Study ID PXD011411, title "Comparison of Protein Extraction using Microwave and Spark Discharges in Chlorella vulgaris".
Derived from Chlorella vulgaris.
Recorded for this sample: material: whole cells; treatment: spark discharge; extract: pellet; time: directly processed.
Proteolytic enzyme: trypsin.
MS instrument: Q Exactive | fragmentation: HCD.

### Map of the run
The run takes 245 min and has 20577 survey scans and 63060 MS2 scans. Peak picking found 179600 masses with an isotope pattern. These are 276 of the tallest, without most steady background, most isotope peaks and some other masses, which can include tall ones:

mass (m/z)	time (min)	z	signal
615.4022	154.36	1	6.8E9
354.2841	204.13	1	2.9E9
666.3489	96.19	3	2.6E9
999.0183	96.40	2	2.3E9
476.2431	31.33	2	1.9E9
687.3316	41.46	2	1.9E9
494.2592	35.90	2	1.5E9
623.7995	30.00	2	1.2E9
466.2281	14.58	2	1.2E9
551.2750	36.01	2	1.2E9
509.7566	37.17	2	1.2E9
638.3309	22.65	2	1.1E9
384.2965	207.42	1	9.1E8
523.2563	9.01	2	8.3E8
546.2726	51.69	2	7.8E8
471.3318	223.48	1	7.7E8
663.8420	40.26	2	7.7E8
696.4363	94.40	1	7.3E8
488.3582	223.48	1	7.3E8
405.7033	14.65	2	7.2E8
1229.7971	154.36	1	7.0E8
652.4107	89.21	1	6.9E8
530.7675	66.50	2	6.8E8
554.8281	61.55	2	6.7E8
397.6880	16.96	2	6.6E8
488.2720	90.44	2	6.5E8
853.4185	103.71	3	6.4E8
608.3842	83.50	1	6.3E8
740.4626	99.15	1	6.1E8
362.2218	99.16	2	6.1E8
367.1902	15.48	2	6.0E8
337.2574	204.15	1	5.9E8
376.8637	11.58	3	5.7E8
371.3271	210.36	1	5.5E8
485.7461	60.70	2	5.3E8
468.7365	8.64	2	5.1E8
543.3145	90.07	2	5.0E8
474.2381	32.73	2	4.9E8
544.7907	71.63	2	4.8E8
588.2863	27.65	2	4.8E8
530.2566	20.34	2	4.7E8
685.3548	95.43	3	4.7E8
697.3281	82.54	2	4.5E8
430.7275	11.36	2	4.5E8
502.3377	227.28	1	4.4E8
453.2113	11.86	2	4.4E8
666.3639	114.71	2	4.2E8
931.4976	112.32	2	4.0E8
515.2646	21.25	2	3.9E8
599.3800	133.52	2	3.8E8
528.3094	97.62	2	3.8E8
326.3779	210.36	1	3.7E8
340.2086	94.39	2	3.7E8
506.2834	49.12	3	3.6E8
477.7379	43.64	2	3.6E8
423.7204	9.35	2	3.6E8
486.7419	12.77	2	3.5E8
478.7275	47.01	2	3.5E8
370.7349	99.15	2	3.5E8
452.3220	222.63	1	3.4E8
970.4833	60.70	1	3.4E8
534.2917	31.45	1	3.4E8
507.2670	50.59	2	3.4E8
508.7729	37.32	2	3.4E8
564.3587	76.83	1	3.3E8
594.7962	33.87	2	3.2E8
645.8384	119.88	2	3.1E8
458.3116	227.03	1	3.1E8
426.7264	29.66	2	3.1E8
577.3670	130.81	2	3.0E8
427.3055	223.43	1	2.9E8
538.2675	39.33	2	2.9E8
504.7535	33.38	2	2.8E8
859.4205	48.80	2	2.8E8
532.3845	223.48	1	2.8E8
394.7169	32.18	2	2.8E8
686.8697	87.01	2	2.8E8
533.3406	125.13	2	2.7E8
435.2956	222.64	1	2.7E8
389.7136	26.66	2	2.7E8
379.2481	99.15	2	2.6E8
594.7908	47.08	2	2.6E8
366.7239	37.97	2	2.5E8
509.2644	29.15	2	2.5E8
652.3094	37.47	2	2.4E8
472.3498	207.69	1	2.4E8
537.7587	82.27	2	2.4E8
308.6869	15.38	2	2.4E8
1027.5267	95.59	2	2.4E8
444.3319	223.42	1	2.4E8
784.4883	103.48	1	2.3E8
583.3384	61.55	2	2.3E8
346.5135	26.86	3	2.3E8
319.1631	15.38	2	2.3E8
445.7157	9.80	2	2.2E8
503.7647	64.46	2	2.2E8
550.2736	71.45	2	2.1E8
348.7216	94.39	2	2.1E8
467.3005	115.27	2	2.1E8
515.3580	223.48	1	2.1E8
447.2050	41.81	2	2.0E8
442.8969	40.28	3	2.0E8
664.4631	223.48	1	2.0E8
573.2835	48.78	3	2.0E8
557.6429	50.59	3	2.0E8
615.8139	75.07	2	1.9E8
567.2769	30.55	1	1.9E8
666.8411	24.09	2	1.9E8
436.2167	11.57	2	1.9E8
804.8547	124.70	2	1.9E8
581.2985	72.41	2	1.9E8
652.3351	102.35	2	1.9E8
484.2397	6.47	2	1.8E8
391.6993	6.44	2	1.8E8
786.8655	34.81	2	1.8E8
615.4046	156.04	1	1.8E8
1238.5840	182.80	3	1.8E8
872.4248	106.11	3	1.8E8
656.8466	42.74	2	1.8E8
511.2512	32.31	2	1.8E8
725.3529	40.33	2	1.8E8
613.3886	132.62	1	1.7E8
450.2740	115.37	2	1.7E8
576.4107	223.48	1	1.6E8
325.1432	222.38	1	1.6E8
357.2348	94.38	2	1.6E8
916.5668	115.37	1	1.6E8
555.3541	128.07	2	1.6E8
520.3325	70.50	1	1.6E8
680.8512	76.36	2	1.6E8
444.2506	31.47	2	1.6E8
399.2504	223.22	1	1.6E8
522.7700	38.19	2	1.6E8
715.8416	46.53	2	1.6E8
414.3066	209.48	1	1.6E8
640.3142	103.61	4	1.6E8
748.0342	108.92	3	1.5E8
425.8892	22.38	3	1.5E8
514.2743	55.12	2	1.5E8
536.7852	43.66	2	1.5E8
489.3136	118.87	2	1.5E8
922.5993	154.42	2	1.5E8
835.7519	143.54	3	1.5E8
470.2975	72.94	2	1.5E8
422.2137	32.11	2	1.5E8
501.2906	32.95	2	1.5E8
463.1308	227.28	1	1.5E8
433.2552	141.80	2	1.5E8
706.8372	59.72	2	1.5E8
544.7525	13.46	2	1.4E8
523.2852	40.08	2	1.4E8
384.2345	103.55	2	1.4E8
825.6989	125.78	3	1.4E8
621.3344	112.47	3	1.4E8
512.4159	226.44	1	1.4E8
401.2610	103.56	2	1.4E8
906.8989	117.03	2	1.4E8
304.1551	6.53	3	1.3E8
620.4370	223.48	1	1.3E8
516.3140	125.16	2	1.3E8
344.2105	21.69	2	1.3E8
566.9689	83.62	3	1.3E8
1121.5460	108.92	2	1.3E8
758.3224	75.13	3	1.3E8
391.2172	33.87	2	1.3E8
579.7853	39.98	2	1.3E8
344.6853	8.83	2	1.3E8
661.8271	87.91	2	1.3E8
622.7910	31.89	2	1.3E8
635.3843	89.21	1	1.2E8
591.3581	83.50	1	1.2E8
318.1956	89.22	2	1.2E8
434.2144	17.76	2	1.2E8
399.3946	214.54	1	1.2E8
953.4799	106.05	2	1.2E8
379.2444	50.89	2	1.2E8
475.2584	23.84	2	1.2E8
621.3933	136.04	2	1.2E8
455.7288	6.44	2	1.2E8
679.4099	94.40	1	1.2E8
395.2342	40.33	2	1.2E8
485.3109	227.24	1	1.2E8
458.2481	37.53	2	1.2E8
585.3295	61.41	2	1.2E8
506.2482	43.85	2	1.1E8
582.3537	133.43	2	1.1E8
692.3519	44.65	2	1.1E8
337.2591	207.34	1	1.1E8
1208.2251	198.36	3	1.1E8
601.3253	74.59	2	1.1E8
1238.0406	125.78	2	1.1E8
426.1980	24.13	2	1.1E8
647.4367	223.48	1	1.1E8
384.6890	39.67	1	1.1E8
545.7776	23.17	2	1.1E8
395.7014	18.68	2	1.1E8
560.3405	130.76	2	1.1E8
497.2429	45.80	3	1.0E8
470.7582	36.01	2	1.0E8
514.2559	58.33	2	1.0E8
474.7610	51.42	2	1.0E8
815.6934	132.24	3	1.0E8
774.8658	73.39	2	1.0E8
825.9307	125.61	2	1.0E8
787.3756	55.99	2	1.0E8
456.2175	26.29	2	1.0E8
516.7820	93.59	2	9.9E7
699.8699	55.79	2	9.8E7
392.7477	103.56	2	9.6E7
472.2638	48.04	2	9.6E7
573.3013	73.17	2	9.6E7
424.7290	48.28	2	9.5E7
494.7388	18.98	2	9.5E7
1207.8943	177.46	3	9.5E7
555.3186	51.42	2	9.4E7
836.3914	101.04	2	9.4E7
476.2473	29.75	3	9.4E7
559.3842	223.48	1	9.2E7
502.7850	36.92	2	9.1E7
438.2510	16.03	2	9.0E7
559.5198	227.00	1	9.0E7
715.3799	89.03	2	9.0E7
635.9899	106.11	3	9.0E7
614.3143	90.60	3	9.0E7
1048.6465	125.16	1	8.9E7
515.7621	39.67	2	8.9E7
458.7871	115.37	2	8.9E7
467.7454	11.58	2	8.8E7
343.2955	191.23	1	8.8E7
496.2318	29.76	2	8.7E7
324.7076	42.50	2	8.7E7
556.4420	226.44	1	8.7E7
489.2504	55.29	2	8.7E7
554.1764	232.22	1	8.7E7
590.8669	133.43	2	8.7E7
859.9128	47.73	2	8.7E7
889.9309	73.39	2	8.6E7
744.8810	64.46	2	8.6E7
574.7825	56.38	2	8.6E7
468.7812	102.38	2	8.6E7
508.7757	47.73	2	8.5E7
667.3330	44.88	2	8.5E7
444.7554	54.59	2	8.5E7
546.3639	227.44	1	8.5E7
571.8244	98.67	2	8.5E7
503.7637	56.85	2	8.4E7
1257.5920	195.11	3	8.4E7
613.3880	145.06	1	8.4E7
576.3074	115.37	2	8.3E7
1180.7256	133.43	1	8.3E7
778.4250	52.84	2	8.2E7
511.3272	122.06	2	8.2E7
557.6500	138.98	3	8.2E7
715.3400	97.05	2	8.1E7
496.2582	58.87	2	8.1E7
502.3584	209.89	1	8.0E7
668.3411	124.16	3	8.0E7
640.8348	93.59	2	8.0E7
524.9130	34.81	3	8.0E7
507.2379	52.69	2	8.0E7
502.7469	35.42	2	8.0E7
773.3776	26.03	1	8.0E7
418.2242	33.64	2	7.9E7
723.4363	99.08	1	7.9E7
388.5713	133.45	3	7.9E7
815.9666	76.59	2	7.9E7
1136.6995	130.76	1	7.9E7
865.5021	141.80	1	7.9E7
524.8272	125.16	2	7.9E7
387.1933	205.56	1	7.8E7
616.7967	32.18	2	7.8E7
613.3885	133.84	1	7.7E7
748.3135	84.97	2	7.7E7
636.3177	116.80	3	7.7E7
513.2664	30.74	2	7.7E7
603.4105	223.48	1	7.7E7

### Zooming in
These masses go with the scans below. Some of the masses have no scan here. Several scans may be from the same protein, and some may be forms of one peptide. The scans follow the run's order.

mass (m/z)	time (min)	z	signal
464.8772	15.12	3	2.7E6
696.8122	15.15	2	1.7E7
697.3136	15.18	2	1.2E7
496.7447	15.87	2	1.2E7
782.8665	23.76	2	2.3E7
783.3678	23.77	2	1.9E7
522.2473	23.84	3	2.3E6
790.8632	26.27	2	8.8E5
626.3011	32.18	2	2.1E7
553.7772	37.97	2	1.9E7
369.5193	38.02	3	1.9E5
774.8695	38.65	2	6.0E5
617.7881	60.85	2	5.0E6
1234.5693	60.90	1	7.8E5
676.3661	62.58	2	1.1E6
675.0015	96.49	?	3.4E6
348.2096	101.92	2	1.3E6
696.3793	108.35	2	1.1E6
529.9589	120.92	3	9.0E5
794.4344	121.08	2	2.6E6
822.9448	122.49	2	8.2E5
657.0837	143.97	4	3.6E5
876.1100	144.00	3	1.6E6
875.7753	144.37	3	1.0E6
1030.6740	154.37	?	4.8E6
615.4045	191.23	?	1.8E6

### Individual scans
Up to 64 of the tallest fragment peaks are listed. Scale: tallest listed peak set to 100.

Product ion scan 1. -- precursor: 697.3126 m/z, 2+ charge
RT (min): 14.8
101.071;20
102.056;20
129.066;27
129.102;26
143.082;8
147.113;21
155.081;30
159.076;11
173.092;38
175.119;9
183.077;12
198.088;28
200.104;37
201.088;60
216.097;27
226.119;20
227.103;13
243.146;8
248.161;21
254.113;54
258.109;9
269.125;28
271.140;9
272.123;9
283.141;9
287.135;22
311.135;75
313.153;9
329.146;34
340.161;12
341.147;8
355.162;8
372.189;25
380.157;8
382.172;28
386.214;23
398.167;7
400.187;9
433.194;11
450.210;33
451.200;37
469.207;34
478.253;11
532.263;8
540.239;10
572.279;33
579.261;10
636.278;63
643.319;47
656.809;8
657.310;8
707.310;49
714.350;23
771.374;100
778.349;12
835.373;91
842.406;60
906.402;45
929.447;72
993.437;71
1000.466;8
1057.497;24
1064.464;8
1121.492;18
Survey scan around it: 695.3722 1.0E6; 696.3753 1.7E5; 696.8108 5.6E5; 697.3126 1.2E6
Fragment ions: 101.07: internal-AG-CO, 102.06: a1, 129.07: internal-AG, 143.08: internal-AA, 159.08: internal-AS, 173.09: a2, 175.12: y1, 183.08: b2-H2O, 198.09: internal-GAS-H2O, 200.10: internal-AAG, 201.09: b2, 216.10: internal-GAS, 254.11: b3-H2O, 258.11: internal-AGE, 271.14: internal-AAGA, 272.12: b3, 287.14: internal-AGAS, 311.14: b4-H2O, 329.15: b4, 372.19: a5, 382.17: b5-H2O, 386.21: y4-CH4SO, 400.19: b5, 433.19: y4-NH3, 450.21: y4, 469.21: b6-H2O, 540.24: b7-H2O, 572.28: y6-CH4SO, 579.26: y5, 636.28: y6, 643.32: y7-CH4SO, 707.31: y7, 714.35: y8-CH4SO, 771.37: y9-CH4SO, 778.35: y8, 835.37: y9, 842.41: y10-CH4SO, 906.40: y10, 929.45: y11-CH4SO, 993.44: y11, 1057.50: y13-CH4SO, 1064.46: y12, 1121.49: y13
ID: EAAGASAGAAGEGAM(ox)R isolated at M+1
ID confidence: 99%
Source protein: Uncharacterized protein (D9Q98_008985, A0A9D4TGZ0)

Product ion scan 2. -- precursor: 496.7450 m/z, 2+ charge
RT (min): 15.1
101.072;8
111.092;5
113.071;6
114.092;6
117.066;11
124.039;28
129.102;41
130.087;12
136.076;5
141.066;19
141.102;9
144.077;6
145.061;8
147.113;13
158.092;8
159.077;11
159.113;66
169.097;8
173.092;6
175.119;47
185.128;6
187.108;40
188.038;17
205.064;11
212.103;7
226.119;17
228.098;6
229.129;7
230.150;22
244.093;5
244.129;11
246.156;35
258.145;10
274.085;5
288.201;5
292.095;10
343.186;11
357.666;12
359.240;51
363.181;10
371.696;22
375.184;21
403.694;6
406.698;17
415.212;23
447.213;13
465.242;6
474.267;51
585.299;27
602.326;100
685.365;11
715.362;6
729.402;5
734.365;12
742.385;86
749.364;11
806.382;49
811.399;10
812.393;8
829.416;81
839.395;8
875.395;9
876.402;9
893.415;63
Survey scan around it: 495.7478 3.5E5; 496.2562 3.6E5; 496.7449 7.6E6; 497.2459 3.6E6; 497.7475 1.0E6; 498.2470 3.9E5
Fragment ions: 101.07: imm. Q, 117.07: internal-SG-CO, 145.06: internal-SG, 158.09: y1-NH3, 159.11: a2, 169.10: b2-H2O, 175.12: y1, 185.13: internal-IA, 187.11: b2, 205.06: internal-GM(ox), 226.12: b3-H2O, 229.13: y2-NH3, 244.09: internal-QD, 244.13: b3, 246.16: y2, 274.09: internal-SGM(ox)-H2O, 292.10: internal-SGM(ox), 343.19: y6-CH4SO++, 359.24: y3, 371.70: y7-CH4SO++, 375.18: y6++, 403.69: y7++, 415.21: y8-CH4SO++, 447.21: y8++, 474.27: y4, 585.30: y5-NH3, 602.33: y5, 685.37: y6-CH4SO, 742.39: y7-CH4SO, 749.36: y6, 806.38: y7, 829.42: y8-CH4SO, 893.42: y8
ID: VSGM(ox)QDIAR
ID confidence: 99%
Source protein: Uncharacterized protein (D9Q98_008985, A0A9D4TGZ0)

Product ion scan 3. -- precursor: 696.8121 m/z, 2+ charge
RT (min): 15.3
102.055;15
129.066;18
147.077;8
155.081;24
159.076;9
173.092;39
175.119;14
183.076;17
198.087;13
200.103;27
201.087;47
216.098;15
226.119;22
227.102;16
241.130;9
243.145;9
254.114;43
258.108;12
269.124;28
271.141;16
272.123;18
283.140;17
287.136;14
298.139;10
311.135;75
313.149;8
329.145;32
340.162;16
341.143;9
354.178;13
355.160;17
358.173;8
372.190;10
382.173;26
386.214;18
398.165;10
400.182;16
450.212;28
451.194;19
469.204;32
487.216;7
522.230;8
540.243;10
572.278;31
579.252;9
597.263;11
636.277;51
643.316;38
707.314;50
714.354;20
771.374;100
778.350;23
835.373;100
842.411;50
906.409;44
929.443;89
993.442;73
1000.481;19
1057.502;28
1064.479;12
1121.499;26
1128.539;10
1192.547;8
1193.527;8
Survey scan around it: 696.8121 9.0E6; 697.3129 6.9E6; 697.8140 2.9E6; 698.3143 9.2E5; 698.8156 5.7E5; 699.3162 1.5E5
Fragment ions: 102.06: a1, 129.07: internal-AG, 159.08: internal-AS, 173.09: a2, 175.12: y1, 183.08: b2-H2O, 198.09: internal-GAS-H2O, 200.10: internal-AAG, 201.09: b2, 216.10: internal-GAS, 254.11: b3-H2O, 258.11: internal-AGE, 271.14: internal-AAGA, 272.12: b3, 287.14: internal-AGAS, 311.14: b4-H2O, 329.15: b4, 372.19: a5, 382.17: b5-H2O, 386.21: y4-CH4SO, 400.18: b5, 450.21: y4, 469.20: b6-H2O, 487.22: b6, 540.24: b7-H2O, 572.28: y6-CH4SO, 579.25: y5, 597.26: b8-H2O, 636.28: y6, 643.32: y7-CH4SO, 707.31: y7, 714.35: y8-CH4SO, 771.37: y9-CH4SO, 778.35: y8, 835.37: y9, 842.41: y10-CH4SO, 906.41: y10, 929.44: y11-CH4SO, 993.44: y11, 1000.48: y12-CH4SO, 1057.50: y13-CH4SO, 1064.48: y12, 1121.50: y13, 1128.54: y14-CH4SO, 1192.55: y14
ID: EAAGASAGAAGEGAM(ox)R
ID confidence: 99%
Source protein: Uncharacterized protein (D9Q98_008985, A0A9D4TGZ0)

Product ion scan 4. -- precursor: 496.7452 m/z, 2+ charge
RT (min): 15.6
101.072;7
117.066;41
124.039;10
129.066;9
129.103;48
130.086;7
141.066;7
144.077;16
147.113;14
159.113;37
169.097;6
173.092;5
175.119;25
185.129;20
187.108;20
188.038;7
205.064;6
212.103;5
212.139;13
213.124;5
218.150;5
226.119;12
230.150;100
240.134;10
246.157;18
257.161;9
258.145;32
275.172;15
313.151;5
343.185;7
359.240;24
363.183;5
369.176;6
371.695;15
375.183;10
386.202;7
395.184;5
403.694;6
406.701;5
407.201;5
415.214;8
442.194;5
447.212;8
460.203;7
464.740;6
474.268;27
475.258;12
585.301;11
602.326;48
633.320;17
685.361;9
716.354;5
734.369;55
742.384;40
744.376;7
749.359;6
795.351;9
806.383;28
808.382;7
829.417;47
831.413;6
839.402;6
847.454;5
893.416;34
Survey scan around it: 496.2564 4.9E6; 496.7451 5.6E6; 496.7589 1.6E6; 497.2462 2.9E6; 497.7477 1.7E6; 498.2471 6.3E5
Same precursor as scan 2. Shared peaks include scan 2's y4, y5, y6, y6++, y7, y7++, y8 and y8++.
Fragment ions: 101.07: imm. Q, 159.11: a2, 169.10: b2-H2O, 175.12: y1, 187.11: b2, 226.12: b3-H2O, 246.16: y2, 343.19: y6-CH4SO++, 359.24: y3, 371.70: y7-CH4SO++, 375.18: y6++, 395.18: y7-NH3++, 403.69: y7++, 415.21: y8-CH4SO++, 447.21: y8++, 474.27: y4, 585.30: y5-NH3, 602.33: y5, 685.36: y6-CH4SO, 742.38: y7-CH4SO, 749.36: y6, 806.38: y7, 829.42: y8-CH4SO, 893.42: y8
ID: VSGM(ox)QDIAR
ID confidence: 99%
Source protein: Uncharacterized protein (D9Q98_008985, A0A9D4TGZ0)

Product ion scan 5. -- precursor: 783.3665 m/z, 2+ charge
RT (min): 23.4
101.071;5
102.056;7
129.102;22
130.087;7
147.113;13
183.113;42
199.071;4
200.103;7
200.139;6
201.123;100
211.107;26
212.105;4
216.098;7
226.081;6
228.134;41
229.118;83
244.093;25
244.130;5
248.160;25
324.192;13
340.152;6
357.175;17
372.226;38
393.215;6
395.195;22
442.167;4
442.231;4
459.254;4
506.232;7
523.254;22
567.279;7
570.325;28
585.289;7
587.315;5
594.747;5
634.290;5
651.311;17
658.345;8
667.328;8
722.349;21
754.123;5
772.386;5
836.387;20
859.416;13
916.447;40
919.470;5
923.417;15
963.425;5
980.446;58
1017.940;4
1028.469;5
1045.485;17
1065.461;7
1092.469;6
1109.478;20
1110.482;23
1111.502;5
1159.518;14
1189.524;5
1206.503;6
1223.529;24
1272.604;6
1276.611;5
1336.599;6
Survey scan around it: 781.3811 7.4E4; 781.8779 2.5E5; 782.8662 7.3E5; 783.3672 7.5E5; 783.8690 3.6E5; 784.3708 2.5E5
Fragment ions: 101.07: imm. Q, 102.06: a1, 129.10: y1-H2O, 130.09: y1-NH3, 147.11: y1, 200.10: internal-AQ, 200.14: internal-LN-CO, 201.12: a2, 211.11: b2-H2O, 216.10: internal-NE-CO, 226.08: internal-NE-H2O, 228.13: internal-LN, 229.12: b2, 244.09: internal-NE, 248.16: y2, 324.19: b3-H2O, 357.18: internal-LNE, 395.20: y3, 459.25: y4-CH4SO, 506.23: y4-NH3, 523.25: y4, 567.28: b5-H2O, 585.29: b5, 587.32: y5-CH4SO, 634.29: y5-NH3, 651.31: y5, 722.35: y6, 836.39: y7, 916.45: y9-CH4SO, 923.42: y8, 963.43: y9-NH3, 980.45: y9, 1045.49: y10-CH4SO, 1092.47: y10-NH3, 1109.48: y10, 1110.48: y10 isotope, 1206.50: y11-NH3, 1223.53: y11
ID: EVLNEGSNAQQM(ox)TK isolated at M+1
ID confidence: 99%
Source protein: Uncharacterized protein (D9Q98_008985, A0A9D4TGZ0)

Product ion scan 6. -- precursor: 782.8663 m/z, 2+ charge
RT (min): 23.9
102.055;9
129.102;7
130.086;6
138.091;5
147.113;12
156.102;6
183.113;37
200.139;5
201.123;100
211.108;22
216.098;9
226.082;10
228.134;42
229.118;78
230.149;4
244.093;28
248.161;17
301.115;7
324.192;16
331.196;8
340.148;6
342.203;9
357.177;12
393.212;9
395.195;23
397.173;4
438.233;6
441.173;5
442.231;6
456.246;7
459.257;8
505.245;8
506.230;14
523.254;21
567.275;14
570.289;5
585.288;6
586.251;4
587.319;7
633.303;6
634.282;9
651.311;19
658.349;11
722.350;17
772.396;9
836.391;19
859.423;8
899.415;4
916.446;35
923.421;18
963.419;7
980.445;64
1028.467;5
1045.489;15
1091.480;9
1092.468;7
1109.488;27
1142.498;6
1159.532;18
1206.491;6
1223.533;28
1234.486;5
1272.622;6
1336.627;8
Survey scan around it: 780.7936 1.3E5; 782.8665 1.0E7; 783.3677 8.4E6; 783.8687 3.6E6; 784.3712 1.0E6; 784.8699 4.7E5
Fragment ions: 102.06: a1, 129.10: y1-H2O, 130.09: y1-NH3, 147.11: y1, 200.14: internal-LN-CO, 201.12: a2, 211.11: b2-H2O, 216.10: internal-NE-CO, 226.08: internal-NE-H2O, 228.13: internal-LN, 229.12: b2, 230.15: y2-H2O, 244.09: internal-NE, 248.16: y2, 301.12: internal-NEG, 324.19: b3-H2O, 331.20: y3-CH4SO, 342.20: b3, 357.18: internal-LNE, 395.20: y3, 438.23: b4-H2O, 456.25: b4, 459.26: y4-CH4SO, 505.25: y4-H2O, 506.23: y4-NH3, 523.25: y4, 567.28: b5-H2O, 585.29: b5, 587.32: y5-CH4SO, 633.30: y5-H2O, 634.28: y5-NH3, 651.31: y5, 658.35: y6-CH4SO, 722.35: y6, 772.40: y7-CH4SO, 836.39: y7, 859.42: y8-CH4SO, 916.45: y9-CH4SO, 923.42: y8, 963.42: y9-NH3, 980.45: y9, 1045.49: y10-CH4SO, 1091.48: y10-H2O, 1092.47: y10-NH3, 1109.49: y10, 1159.53: y11-CH4SO, 1223.53: y11, 1272.62: y12-CH4SO, 1336.63: y12
ID: EVLNEGSNAQQM(ox)TK
ID confidence: 99%
Source protein: Uncharacterized protein (D9Q98_008985, A0A9D4TGZ0)

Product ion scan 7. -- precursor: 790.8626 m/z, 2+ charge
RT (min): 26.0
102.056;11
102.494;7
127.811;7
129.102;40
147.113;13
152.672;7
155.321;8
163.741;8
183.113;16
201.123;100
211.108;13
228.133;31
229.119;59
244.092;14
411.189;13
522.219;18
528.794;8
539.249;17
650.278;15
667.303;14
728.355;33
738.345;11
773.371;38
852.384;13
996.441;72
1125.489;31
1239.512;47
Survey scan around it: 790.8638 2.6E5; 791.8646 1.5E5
Against scan 6, this peptide measures about 15.99 Da heavier. Shared peaks include that scan's b2 and y1. Moved by the same mass: that scan's y3 to 411.19, y4 to 539.25, y5 to 667.30, y6 to 738.35, y7 to 852.38.
Fragment ions: 102.06: a1, 129.10: y1-H2O, 147.11: y1, 201.12: a2, 211.11: b2-H2O, 228.13: internal-LN, 229.12: b2, 244.09: internal-NE, 411.19: y3, 522.22: y4-NH3, 539.25: y4, 650.28: y5-NH3, 667.30: y5, 738.35: y6, 852.38: y7, 996.44: y9, 1125.49: y10, 1239.51: y11
ID: EVLNEGSNAQQM(diox)TK
ID confidence: 85%
Source protein: Uncharacterized protein (D9Q98_008985, A0A9D4TGZ0)

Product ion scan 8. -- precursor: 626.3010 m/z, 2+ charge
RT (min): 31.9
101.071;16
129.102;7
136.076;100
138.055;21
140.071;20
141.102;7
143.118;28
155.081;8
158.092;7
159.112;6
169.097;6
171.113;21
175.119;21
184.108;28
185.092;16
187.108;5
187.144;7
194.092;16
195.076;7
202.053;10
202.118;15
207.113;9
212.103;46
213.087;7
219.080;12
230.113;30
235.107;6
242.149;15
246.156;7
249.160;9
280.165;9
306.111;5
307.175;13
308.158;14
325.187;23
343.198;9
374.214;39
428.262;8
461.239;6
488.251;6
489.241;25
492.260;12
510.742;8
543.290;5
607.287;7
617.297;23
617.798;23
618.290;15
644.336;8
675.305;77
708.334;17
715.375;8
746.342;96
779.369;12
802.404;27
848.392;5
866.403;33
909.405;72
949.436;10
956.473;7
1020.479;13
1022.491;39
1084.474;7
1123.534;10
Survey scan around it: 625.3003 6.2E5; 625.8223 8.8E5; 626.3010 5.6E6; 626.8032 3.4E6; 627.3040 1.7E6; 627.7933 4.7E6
Fragment ions: 101.07: a1, 136.08: imm. Y, 158.09: y1-NH3, 175.12: y1, 202.12: a2, 207.11: internal-YA-CO, 212.10: b2-H2O, 213.09: b2-NH3, 230.11: b2, 235.11: internal-YA, 246.16: y2, 325.19: b3-H2O, 343.20: b3, 374.21: y3, 488.25: b4-H2O, 489.24: y4, 617.30: prec-H2O++, 617.80: prec-H2O++ isotope, 675.31: y6, 746.34: y7, 909.41: y8, 1022.49: y9, 1123.53: y10
ID: QTLYAGEDQAR
ID confidence: 99%
Source protein: Uncharacterized protein (D9Q98_008985, A0A9D4TGZ0)

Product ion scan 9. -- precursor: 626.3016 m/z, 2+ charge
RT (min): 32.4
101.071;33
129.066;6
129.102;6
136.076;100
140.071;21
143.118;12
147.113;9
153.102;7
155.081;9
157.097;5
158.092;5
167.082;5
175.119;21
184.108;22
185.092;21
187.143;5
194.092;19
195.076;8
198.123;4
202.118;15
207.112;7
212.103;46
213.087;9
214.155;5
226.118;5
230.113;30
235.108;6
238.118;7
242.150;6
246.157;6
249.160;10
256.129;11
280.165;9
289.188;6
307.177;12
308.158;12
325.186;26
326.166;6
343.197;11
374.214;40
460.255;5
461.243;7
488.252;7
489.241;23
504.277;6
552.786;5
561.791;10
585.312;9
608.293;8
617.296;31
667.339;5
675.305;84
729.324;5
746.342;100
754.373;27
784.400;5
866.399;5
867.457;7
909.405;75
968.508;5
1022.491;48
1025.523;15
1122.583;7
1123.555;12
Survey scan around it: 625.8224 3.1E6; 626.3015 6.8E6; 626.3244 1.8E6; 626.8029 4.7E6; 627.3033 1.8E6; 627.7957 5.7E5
Same precursor as scan 8. The peaks in common include that scan's y1, y2, y3, y4, y6, y7, y8 and y9.
Fragment ions: 101.07: a1, 129.07: internal-AG, 136.08: imm. Y, 158.09: y1-NH3, 175.12: y1, 202.12: a2, 207.11: internal-YA-CO, 212.10: b2-H2O, 213.09: b2-NH3, 230.11: b2, 235.11: internal-YA, 246.16: y2, 325.19: b3-H2O, 343.20: b3, 374.21: y3, 488.25: b4-H2O, 489.24: y4, 617.30: prec-H2O++, 675.31: y6, 746.34: y7, 909.41: y8, 1022.49: y9
ID: QTLYAGEDQAR
ID confidence: 99%
Source protein: Uncharacterized protein (D9Q98_008985, A0A9D4TGZ0)

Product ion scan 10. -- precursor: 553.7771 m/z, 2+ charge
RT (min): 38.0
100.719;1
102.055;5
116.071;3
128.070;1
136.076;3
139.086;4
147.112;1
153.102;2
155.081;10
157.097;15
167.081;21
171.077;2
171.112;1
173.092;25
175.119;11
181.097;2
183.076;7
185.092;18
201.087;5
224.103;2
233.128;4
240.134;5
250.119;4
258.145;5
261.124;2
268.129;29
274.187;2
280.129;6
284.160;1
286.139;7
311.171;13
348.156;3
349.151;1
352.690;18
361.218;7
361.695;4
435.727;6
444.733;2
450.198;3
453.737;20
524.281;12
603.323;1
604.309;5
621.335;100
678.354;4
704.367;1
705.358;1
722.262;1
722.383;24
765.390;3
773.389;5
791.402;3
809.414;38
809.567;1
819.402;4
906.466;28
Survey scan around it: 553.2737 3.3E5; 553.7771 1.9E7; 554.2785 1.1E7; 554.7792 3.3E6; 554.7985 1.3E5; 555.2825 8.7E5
Fragment ions: 102.06: a1, 136.08: imm. Y, 157.10: internal-PS-CO, 167.08: internal-PS-H2O, 173.09: a2, 175.12: y1, 183.08: b2-H2O, 185.09: internal-PS, 201.09: b2, 233.13: internal-PY-CO, 261.12: internal-PY, 268.13: internal-PST-H2O, 274.19: y2, 280.13: b3-H2O, 286.14: internal-PST, 311.17: y5++, 348.16: internal-PYS, 352.69: y6-H2O++, 361.22: y3, 361.70: y6++, 444.73: y8-H2O++, 453.74: y8++, 524.28: y4, 603.32: y5-H2O, 604.31: y5-NH3, 621.34: y5, 704.37: y6-H2O, 705.36: y6-NH3, 722.38: y6, 791.40: y7-H2O, 809.41: y7, 906.47: y8
ID: EAPSTPYSVR
ID confidence: 99%
Source protein: Uncharacterized protein (D9Q98_008985, A0A9D4TGZ0)

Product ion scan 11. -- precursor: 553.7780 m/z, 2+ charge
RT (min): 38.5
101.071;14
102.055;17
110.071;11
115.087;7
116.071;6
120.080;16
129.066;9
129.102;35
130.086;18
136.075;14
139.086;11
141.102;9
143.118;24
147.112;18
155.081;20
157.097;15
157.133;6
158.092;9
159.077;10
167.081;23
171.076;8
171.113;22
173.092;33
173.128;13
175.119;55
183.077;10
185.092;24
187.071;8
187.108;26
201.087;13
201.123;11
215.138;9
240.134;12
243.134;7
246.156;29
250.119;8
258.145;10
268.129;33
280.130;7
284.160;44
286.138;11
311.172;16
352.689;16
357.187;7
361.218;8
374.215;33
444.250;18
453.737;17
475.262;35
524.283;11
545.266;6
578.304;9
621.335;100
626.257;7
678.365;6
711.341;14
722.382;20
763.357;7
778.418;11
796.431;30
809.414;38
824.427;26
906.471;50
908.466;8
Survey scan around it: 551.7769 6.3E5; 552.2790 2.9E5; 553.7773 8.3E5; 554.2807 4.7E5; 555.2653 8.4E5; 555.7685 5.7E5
Same precursor as scan 10. Recurring here: that scan's y3, y4, y5, y5++, y6, y7, y8 and y8++.
Fragment ions: 102.06: a1, 136.08: imm. Y, 158.09: y1-NH3, 173.09: a2, 175.12: y1, 183.08: b2-H2O, 201.09: b2, 268.13: internal-PST-H2O, 280.13: b3-H2O, 286.14: internal-PST, 311.17: y5++, 352.69: y6-H2O++, 361.22: y3, 453.74: y8++, 524.28: y4, 545.27: prec-NH3++, 621.34: y5, 722.38: y6, 809.41: y7, 906.47: y8
ID: EAPSTPYSVR
ID confidence: 99%
Source protein: Uncharacterized protein (D9Q98_008985, A0A9D4TGZ0)

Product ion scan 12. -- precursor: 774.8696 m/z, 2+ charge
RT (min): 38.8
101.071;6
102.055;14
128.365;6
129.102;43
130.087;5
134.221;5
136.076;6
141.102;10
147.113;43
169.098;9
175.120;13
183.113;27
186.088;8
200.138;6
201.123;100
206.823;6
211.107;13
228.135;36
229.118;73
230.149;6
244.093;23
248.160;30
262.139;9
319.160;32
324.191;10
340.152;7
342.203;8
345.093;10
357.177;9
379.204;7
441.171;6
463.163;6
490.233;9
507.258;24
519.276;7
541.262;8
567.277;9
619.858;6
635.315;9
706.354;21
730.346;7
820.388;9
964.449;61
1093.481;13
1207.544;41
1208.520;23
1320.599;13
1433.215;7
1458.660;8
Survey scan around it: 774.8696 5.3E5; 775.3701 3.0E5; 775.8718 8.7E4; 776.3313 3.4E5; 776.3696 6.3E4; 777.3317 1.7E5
Compared with scan 6, this peptide measures about 15.99 Da lighter. The peaks in common include that scan's b2, b3, y1 and y2. Shifted by that mass: scan 6's y3 to 379.20, y4 to 507.26, y5 to 635.32, y6 to 706.35, y7 to 820.39.
Fragment ions: 101.07: imm. Q, 102.06: a1, 129.10: y1-H2O, 130.09: y1-NH3, 147.11: y1, 186.09: internal-NA, 200.14: internal-LN-CO, 201.12: a2, 211.11: b2-H2O, 228.14: internal-LN, 229.12: b2, 230.15: y2-H2O, 244.09: internal-NE, 248.16: y2, 324.19: b3-H2O, 342.20: b3, 357.18: internal-LNE, 379.20: y3, 490.23: y4-NH3, 507.26: y4, 567.28: b5-H2O, 635.32: y5, 706.35: y6, 820.39: y7, 964.45: y9, 1093.48: y10, 1207.54: y11, 1320.60: y12
ID: EVLNEGSNAQQMTK
ID confidence: 99%
Source protein: Uncharacterized protein (D9Q98_008985, A0A9D4TGZ0)

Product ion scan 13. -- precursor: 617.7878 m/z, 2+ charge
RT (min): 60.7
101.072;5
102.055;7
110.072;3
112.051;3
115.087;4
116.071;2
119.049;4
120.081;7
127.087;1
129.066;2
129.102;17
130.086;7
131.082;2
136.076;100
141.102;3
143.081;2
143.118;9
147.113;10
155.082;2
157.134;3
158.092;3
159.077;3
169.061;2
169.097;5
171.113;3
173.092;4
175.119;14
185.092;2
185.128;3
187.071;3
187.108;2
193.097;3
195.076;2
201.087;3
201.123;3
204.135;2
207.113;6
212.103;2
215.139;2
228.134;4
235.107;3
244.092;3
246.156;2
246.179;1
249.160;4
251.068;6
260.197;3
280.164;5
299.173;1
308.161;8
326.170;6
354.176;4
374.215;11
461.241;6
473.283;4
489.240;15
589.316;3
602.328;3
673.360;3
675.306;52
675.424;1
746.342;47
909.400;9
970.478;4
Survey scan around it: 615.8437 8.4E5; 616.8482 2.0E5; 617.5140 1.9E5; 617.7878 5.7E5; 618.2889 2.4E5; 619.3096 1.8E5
Against scan 8, the neutral mass is about 17.03 Da lighter. Shared peaks include scan 8's y1, y2, y3, y6 and y8. Shifted by that mass: that scan's b3 to 326.17.
Fragment ions: 101.07: imm. Q, 102.06: imm. E, 129.07: internal-AG, 136.08: imm. Y, 158.09: y1-NH3, 159.08: internal-GE-CO, 169.06: internal-GE-H2O, 175.12: y1, 185.09: a2, 187.07: internal-GE, 195.08: b2-H2O, 207.11: internal-YA-CO, 215.14: internal-TL, 235.11: internal-YA, 244.09: internal-DQ, 246.16: y2, 308.16: b3-H2O, 326.17: b3, 374.22: y3, 461.24: a4, 489.24: b4, 675.31: y6, 746.34: b7, 909.40: y8
ID: (pyro)-QTLYAGEDQAR
ID confidence: 99%
Source protein: Uncharacterized protein (D9Q98_008985, A0A9D4TGZ0)

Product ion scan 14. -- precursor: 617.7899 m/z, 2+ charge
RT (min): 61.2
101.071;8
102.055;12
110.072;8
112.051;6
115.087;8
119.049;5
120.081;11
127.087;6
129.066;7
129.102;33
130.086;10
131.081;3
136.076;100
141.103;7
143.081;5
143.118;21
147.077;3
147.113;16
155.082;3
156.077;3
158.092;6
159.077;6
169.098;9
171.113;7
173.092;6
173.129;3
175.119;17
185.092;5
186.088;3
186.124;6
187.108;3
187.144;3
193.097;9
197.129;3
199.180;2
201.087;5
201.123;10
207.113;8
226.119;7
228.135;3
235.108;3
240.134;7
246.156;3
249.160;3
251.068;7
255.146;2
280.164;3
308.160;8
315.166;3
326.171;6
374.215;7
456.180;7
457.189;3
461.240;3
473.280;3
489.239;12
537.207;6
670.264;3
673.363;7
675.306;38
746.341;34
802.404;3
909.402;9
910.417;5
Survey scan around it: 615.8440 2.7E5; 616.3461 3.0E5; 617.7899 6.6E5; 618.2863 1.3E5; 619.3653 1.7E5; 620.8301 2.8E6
The same precursor as scan 13. Shared peaks include scan 13's b3, b4, b7, y1, y2, y3, y6 and y8.
Fragment ions: 101.07: imm. Q, 102.06: imm. E, 129.07: internal-AG, 136.08: imm. Y, 158.09: y1-NH3, 175.12: y1, 185.09: a2, 207.11: internal-YA-CO, 235.11: internal-YA, 246.16: y2, 308.16: b3-H2O, 326.17: b3, 374.22: y3, 461.24: a4, 489.24: b4, 675.31: y6, 746.34: b7, 909.40: y8
ID: (pyro)-QTLYAGEDQAR
ID confidence: 99%
Source protein: Uncharacterized protein (D9Q98_008985, A0A9D4TGZ0)

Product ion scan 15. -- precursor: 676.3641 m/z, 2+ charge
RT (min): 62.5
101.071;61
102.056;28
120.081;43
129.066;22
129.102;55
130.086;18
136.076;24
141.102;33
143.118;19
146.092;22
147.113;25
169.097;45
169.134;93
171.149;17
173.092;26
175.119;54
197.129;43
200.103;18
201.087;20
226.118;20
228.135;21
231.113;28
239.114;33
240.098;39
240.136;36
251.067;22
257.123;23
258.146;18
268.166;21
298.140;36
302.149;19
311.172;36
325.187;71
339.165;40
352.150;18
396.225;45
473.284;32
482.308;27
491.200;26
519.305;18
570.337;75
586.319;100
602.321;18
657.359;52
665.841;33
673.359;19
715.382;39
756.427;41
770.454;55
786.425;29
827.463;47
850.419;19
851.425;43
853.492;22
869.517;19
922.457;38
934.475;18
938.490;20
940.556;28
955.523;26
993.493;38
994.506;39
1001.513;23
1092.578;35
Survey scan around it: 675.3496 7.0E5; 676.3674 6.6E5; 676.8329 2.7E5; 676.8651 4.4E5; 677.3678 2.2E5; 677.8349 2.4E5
Fragment ions: 101.07: imm. Q, 102.06: a1, 129.10: y1-H2O, 130.09: y1-NH3, 147.11: y1, 173.09: a2, 201.09: b2, 240.14: internal-APA, 258.15: y2-H2O, 268.17: internal-APV, 298.14: b3, 311.17: internal-APAA, 325.19: internal-PVQ, 396.23: internal-APVQ, 586.32: y6, 657.36: y7, 756.43: y8, 827.46: y9, 938.49: y10-NH3, 955.52: y10
ID: (ac)-SAPVQAVAPAAAEK
ID confidence: 99%
Source protein: Rhodanese domain-containing protein (D9Q98_008994, A0A9D4YT84)

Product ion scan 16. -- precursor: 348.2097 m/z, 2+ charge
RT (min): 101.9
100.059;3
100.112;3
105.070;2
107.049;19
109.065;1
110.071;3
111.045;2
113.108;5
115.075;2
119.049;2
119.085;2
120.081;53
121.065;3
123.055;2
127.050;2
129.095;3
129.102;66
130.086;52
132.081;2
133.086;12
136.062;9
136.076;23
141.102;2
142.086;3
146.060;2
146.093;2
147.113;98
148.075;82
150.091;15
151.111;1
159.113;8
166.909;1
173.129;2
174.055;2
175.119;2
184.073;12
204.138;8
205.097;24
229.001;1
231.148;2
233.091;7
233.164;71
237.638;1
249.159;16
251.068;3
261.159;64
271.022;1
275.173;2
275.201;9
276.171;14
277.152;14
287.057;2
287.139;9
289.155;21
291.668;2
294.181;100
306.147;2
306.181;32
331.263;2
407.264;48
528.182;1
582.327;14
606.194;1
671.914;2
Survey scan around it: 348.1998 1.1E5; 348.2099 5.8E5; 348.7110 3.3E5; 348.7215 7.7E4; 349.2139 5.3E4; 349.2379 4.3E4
Fragment ions: no ion series assigned
ID: no confident match

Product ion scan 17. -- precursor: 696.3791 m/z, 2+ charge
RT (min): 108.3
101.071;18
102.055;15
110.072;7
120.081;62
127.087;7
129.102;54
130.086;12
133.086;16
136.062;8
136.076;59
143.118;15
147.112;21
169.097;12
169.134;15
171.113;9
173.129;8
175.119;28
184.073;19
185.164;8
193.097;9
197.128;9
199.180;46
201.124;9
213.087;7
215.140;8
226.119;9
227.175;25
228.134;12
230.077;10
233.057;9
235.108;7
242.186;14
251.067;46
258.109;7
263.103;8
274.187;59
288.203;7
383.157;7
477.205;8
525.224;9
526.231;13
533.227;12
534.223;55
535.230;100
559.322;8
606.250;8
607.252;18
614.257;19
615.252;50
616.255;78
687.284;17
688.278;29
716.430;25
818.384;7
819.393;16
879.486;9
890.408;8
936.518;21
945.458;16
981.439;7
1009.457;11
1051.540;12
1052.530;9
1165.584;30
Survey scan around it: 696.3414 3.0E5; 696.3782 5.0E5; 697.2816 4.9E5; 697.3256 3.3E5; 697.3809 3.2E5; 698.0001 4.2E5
Fragment ions: 136.08: imm. Y, 175.12: y1, 199.18: a2, 227.18: b2, 274.19: y2, 716.43: y6, 879.49: y7, 936.52: y8, 1051.54: y9, 1165.58: y10
ID: LLNDGYTLLDVR
ID confidence: 99%
Source protein: Rhodanese domain-containing protein (D9Q98_008994, A0A9D4YT84)

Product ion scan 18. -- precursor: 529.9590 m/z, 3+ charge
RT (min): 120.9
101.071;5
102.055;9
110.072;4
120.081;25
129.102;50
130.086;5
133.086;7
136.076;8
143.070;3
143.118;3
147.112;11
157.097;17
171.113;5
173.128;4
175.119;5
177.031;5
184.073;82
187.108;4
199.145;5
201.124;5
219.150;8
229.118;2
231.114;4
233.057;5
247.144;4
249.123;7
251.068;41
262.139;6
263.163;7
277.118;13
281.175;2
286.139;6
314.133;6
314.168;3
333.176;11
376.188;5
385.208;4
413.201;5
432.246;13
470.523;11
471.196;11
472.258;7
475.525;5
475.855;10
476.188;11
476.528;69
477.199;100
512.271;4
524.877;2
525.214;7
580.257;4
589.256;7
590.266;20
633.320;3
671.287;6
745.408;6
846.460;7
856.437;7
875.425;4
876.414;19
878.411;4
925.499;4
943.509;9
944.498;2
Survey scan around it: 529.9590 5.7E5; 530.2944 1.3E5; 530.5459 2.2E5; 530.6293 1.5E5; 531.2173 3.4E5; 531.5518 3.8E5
Fragment ions: 102.06: imm. E, 120.08: imm. F, 129.10: a2, 130.09: y1-NH3, 147.11: y1, 157.10: b2, 262.14: y2, 286.14: b3, 314.13: internal-PTD, 314.17: internal-DVV, 333.18: y3, 376.19: internal-VEF, 385.21: internal-VVAD, 413.20: internal-PTDV, 432.25: y4, 472.26: y9++, 512.27: internal-PTDVV, 745.41: y7, 846.46: y8, 925.50: y9-H2O, 943.51: y9
ID: GVEFVLPTDVVVADK
ID confidence: 99%
Source protein: Phosphoglycerate kinase (D9Q98_003225, A0A9D4TS37)

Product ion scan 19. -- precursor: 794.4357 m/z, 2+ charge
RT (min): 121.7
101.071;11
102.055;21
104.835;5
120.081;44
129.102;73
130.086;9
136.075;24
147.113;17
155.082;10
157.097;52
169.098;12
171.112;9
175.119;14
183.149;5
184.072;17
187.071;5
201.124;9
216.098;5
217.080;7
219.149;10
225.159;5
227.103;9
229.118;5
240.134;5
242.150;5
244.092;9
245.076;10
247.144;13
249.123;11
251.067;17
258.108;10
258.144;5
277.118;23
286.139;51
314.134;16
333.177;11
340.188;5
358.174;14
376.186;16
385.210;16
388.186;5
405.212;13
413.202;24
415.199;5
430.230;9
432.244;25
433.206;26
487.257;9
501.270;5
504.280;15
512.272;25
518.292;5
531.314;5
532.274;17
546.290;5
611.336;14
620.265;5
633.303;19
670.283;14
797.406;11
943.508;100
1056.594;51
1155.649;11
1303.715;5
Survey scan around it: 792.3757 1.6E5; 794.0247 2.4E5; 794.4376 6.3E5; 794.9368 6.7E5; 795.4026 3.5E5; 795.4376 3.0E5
Same neutral mass as scan 18, at another charge. Shared peaks include that scan's b2, b3, y1, y3, y4 and y9.
Fragment ions: 102.06: imm. E, 120.08: imm. F, 129.10: a2, 130.09: y1-NH3, 147.11: y1, 157.10: b2, 171.11: internal-VA, 187.07: internal-AD, 201.12: internal-VE-CO, 217.08: internal-TD, 219.15: internal-FV-CO, 229.12: internal-VE, 247.14: internal-FV, 249.12: internal-EF-CO, 258.14: a3, 277.12: internal-EF, 286.14: b3, 314.13: internal-PTD, 333.18: y3, 358.17: internal-VEF-H2O, 376.19: internal-VEF, 385.21: internal-VVAD, 405.21: a4, 413.20: internal-PTDV, 415.20: b4-H2O, 432.24: y4, 433.21: b4, 504.28: a5, 512.27: internal-PTDVV, 531.31: y5, 532.27: b5, 611.34: internal-PTDVVV, 943.51: y9, 1056.59: y10, 1155.65: y11
ID: GVEFVLPTDVVVADK
ID confidence: 99%
Source protein: Phosphoglycerate kinase (D9Q98_003225, A0A9D4TS37)

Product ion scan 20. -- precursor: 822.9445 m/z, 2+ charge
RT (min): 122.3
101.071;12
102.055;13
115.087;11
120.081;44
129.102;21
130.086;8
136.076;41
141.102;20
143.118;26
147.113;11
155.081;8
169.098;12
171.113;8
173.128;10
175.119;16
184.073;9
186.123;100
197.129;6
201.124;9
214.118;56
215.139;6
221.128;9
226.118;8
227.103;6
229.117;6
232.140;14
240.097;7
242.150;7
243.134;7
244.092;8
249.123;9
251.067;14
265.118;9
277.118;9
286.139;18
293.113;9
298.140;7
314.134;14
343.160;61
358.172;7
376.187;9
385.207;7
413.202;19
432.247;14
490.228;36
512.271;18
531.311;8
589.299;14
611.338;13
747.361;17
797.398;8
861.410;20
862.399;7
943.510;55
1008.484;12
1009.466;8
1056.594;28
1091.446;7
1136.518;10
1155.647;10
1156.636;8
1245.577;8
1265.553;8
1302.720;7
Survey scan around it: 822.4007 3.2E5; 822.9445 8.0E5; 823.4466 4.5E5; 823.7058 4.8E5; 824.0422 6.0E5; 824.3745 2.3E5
Relative to scan 19, this peptide measures about 57.02 Da heavier. Shared peaks include scan 19's y1, y4, y5, y9, y10 and y11. Shifted by that mass: scan 19's b2 to 214.12, b3 to 343.16, b4 to 490.23, b5 to 589.30.
Fragment ions: 102.06: imm. E, 120.08: imm. F, 129.10: y1-H2O, 130.09: y1-NH3, 143.12: internal-VA-CO, 147.11: y1, 171.11: internal-VA, 186.12: a2, 201.12: internal-VE-CO, 214.12: b2, 229.12: internal-VE, 249.12: internal-EF-CO, 277.12: internal-EF, 286.14: internal-VAD, 314.13: internal-PTD, 343.16: b3, 376.19: internal-VEF, 385.21: internal-VVAD, 413.20: internal-PTDV, 432.25: y4, 490.23: b4, 512.27: internal-PTDVV, 531.31: y5, 589.30: b5, 611.34: internal-PTDVVV, 943.51: y9, 1056.59: y10, 1155.65: y11, 1302.72: y12
ID: (cam)-GVEFVLPTDVVVADK
ID confidence: 75%
Source protein: Phosphoglycerate kinase (D9Q98_003225, A0A9D4TS37), if the peptide is right

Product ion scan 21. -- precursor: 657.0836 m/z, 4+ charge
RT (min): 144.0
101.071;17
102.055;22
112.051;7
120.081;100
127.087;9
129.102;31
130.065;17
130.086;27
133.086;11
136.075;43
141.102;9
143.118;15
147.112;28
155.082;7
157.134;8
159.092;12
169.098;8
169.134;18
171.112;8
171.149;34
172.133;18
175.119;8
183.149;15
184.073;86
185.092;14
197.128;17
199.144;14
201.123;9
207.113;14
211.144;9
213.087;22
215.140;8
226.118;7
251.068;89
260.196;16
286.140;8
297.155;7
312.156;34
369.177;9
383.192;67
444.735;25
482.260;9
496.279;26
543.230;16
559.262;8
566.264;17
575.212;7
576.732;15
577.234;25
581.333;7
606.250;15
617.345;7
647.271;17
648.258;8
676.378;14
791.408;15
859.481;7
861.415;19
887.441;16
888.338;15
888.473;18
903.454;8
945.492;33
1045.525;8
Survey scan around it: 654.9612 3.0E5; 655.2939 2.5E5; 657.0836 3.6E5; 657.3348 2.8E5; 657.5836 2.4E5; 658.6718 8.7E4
Fragment ions: 102.06: imm. E, 129.10: y1-H2O, 130.09: y1-NH3, 147.11: y1, 159.09: imm. W, 171.15: a2, 199.14: b2, 260.20: y2, 444.74: y8++, 581.33: b6, 676.38: y6, 791.41: y7, 888.47: y8, 945.49: y9
ID: VVPVDAIPDGWM(ox)GLDVGPDSSELIK
ID confidence: 90%
Source protein: Phosphoglycerate kinase (D9Q98_003225, A0A9D4TS37)

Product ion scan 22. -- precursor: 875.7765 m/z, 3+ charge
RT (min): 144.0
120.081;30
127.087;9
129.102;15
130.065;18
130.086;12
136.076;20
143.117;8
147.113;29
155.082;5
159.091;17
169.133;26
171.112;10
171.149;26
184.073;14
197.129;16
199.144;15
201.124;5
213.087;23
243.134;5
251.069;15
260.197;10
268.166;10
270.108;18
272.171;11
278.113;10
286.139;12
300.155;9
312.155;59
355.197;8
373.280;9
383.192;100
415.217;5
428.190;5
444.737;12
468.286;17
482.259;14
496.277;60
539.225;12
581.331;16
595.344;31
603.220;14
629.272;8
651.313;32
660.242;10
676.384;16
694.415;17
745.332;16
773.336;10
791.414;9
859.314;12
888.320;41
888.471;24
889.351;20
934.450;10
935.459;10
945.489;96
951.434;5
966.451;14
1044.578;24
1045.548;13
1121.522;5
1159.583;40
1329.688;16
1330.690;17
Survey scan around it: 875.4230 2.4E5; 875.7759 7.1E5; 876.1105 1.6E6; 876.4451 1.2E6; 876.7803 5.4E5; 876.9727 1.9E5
The same neutral mass as scan 21, at another charge and at about the same time. The peaks in common include scan 21's b6, y1, y2, y6, y7, y8, y8++ and y9.
Fragment ions: 129.10: y1-H2O, 130.09: y1-NH3, 147.11: y1, 159.09: imm. W, 171.15: a2, 199.14: b2, 260.20: y2, 270.11: internal-PDG, 286.14: internal-VDA, 300.16: internal-DAI, 312.16: internal-PVD, 373.28: y3, 383.19: internal-PVDA, 444.74: y8++, 496.28: internal-PVDAI, 581.33: b6, 603.22: internal-PDGWM(ox), 660.24: internal-PDGWM(ox)G, 676.38: y6, 694.42: b7, 791.41: y7, 888.47: y8, 934.45: y18-CH4SO++, 945.49: y9, 966.45: y18++, 1159.58: y11, 1329.69: y13, 1330.69: y13 isotope
ID: VVPVDAIPDGWM(ox)GLDVGPDSSELIK
ID confidence: 98%
Source protein: Phosphoglycerate kinase (D9Q98_003225, A0A9D4TS37)

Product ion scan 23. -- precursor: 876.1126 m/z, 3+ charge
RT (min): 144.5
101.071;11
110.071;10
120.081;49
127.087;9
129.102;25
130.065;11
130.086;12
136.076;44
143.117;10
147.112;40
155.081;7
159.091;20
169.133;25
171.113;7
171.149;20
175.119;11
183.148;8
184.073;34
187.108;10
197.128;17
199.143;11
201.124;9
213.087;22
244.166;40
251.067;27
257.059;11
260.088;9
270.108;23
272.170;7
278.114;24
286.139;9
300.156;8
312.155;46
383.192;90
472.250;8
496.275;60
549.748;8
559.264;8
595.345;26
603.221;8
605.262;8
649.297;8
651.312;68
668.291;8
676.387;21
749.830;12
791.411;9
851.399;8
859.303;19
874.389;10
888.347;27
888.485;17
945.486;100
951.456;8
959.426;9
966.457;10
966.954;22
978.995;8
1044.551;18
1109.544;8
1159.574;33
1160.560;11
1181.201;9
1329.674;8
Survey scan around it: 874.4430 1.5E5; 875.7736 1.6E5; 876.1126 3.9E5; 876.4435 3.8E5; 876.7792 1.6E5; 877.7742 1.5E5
Fragment ions: 129.10: y1-H2O, 130.09: y1-NH3, 147.11: y1, 159.09: imm. W, 171.15: a2, 199.14: b2, 270.11: internal-PDG, 286.14: internal-VDA, 300.16: internal-DAI, 312.16: internal-PVD, 383.19: internal-PVDA, 496.28: internal-PVDAI, 603.22: internal-PDGWM(ox), 676.39: y6, 791.41: y7, 851.40: y16-H2O++, 888.49: b9-H2O, 945.49: y9, 966.46: y18++, 966.95: y18++ isotope, 1044.55: y10, 1159.57: y11, 1329.67: y13
ID: VVPVDAIPDGWM(ox)GLDVGPDSSELIK isolated at M+1
ID confidence: 70%
Next best: VVPVDAIPDGW(ox)MGLDVGPDSSELIK isolated at M+1, 15%
Source protein: Phosphoglycerate kinase (D9Q98_003225, A0A9D4TS37)

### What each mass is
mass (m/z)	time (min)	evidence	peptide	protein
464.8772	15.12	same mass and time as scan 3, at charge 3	EAAGASAGAAGEGAM(ox)R	Uncharacterized protein (A0A9D4TGZ0)
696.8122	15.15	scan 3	EAAGASAGAAGEGAM(ox)R	Uncharacterized protein (A0A9D4TGZ0)
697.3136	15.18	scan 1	EAAGASAGAAGEGAM(ox)R isolated at M+1	Uncharacterized protein (A0A9D4TGZ0)
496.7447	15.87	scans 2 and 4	VSGM(ox)QDIAR	Uncharacterized protein (A0A9D4TGZ0)
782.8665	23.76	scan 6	EVLNEGSNAQQM(ox)TK	Uncharacterized protein (A0A9D4TGZ0)
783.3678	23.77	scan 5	EVLNEGSNAQQM(ox)TK isolated at M+1	Uncharacterized protein (A0A9D4TGZ0)
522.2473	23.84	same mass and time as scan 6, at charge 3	EVLNEGSNAQQM(ox)TK	Uncharacterized protein (A0A9D4TGZ0)
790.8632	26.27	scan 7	EVLNEGSNAQQM(diox)TK	Uncharacterized protein (A0A9D4TGZ0)
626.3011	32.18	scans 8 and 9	QTLYAGEDQAR	Uncharacterized protein (A0A9D4TGZ0)
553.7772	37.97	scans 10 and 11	EAPSTPYSVR	Uncharacterized protein (A0A9D4TGZ0)
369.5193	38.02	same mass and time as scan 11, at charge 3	EAPSTPYSVR	Uncharacterized protein (A0A9D4TGZ0)
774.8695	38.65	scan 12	EVLNEGSNAQQMTK	Uncharacterized protein (A0A9D4TGZ0)
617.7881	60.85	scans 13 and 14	(pyro)-QTLYAGEDQAR	Uncharacterized protein (A0A9D4TGZ0)
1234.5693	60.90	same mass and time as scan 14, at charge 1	(pyro)-QTLYAGEDQAR	Uncharacterized protein (A0A9D4TGZ0)
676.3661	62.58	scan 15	(ac)-SAPVQAVAPAAAEK	Rhodanese domain-containing protein (A0A9D4YT84)
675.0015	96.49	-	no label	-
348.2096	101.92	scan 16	no label	-
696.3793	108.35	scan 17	LLNDGYTLLDVR	Rhodanese domain-containing protein (A0A9D4YT84)
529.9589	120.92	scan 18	GVEFVLPTDVVVADK	Phosphoglycerate kinase (A0A9D4TS37)
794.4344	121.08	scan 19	GVEFVLPTDVVVADK	Phosphoglycerate kinase (A0A9D4TS37)
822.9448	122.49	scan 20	(cam)-GVEFVLPTDVVVADK (uncertain)	Phosphoglycerate kinase (A0A9D4TS37), if the peptide is right
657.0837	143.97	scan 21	VVPVDAIPDGWM(ox)GLDVGPDSSELIK	Phosphoglycerate kinase (A0A9D4TS37)
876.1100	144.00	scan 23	VVPVDAIPDGWM(ox)GLDVGPDSSELIK isolated at M+1 (site uncertain)	Phosphoglycerate kinase (A0A9D4TS37)
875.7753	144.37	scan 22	VVPVDAIPDGWM(ox)GLDVGPDSSELIK	Phosphoglycerate kinase (A0A9D4TS37)
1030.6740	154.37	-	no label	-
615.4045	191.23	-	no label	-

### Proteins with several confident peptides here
- Scans 1, 2, 3, 4, 5, 6, 7, 8, 9, 10, 11, 12, 13 and 14: 5 peptides of Uncharacterized protein (D9Q98_008985, A0A9D4TGZ0). These scans cover residues 11-24, 42-51, 65-84 and 92-107 of its 864 residues.
- Scans 15 and 17: 2 peptides of Rhodanese domain-containing protein (D9Q98_008994, A0A9D4YT84). These scans cover residues 2-27 of its 124 residues.
- Scans 18, 19, 21, 22 and 23: 2 peptides of Phosphoglycerate kinase (D9Q98_003225, A0A9D4TS37). These scans cover residues 263-277 and 286-310 of its 403 residues. Scan 20 may belong here too.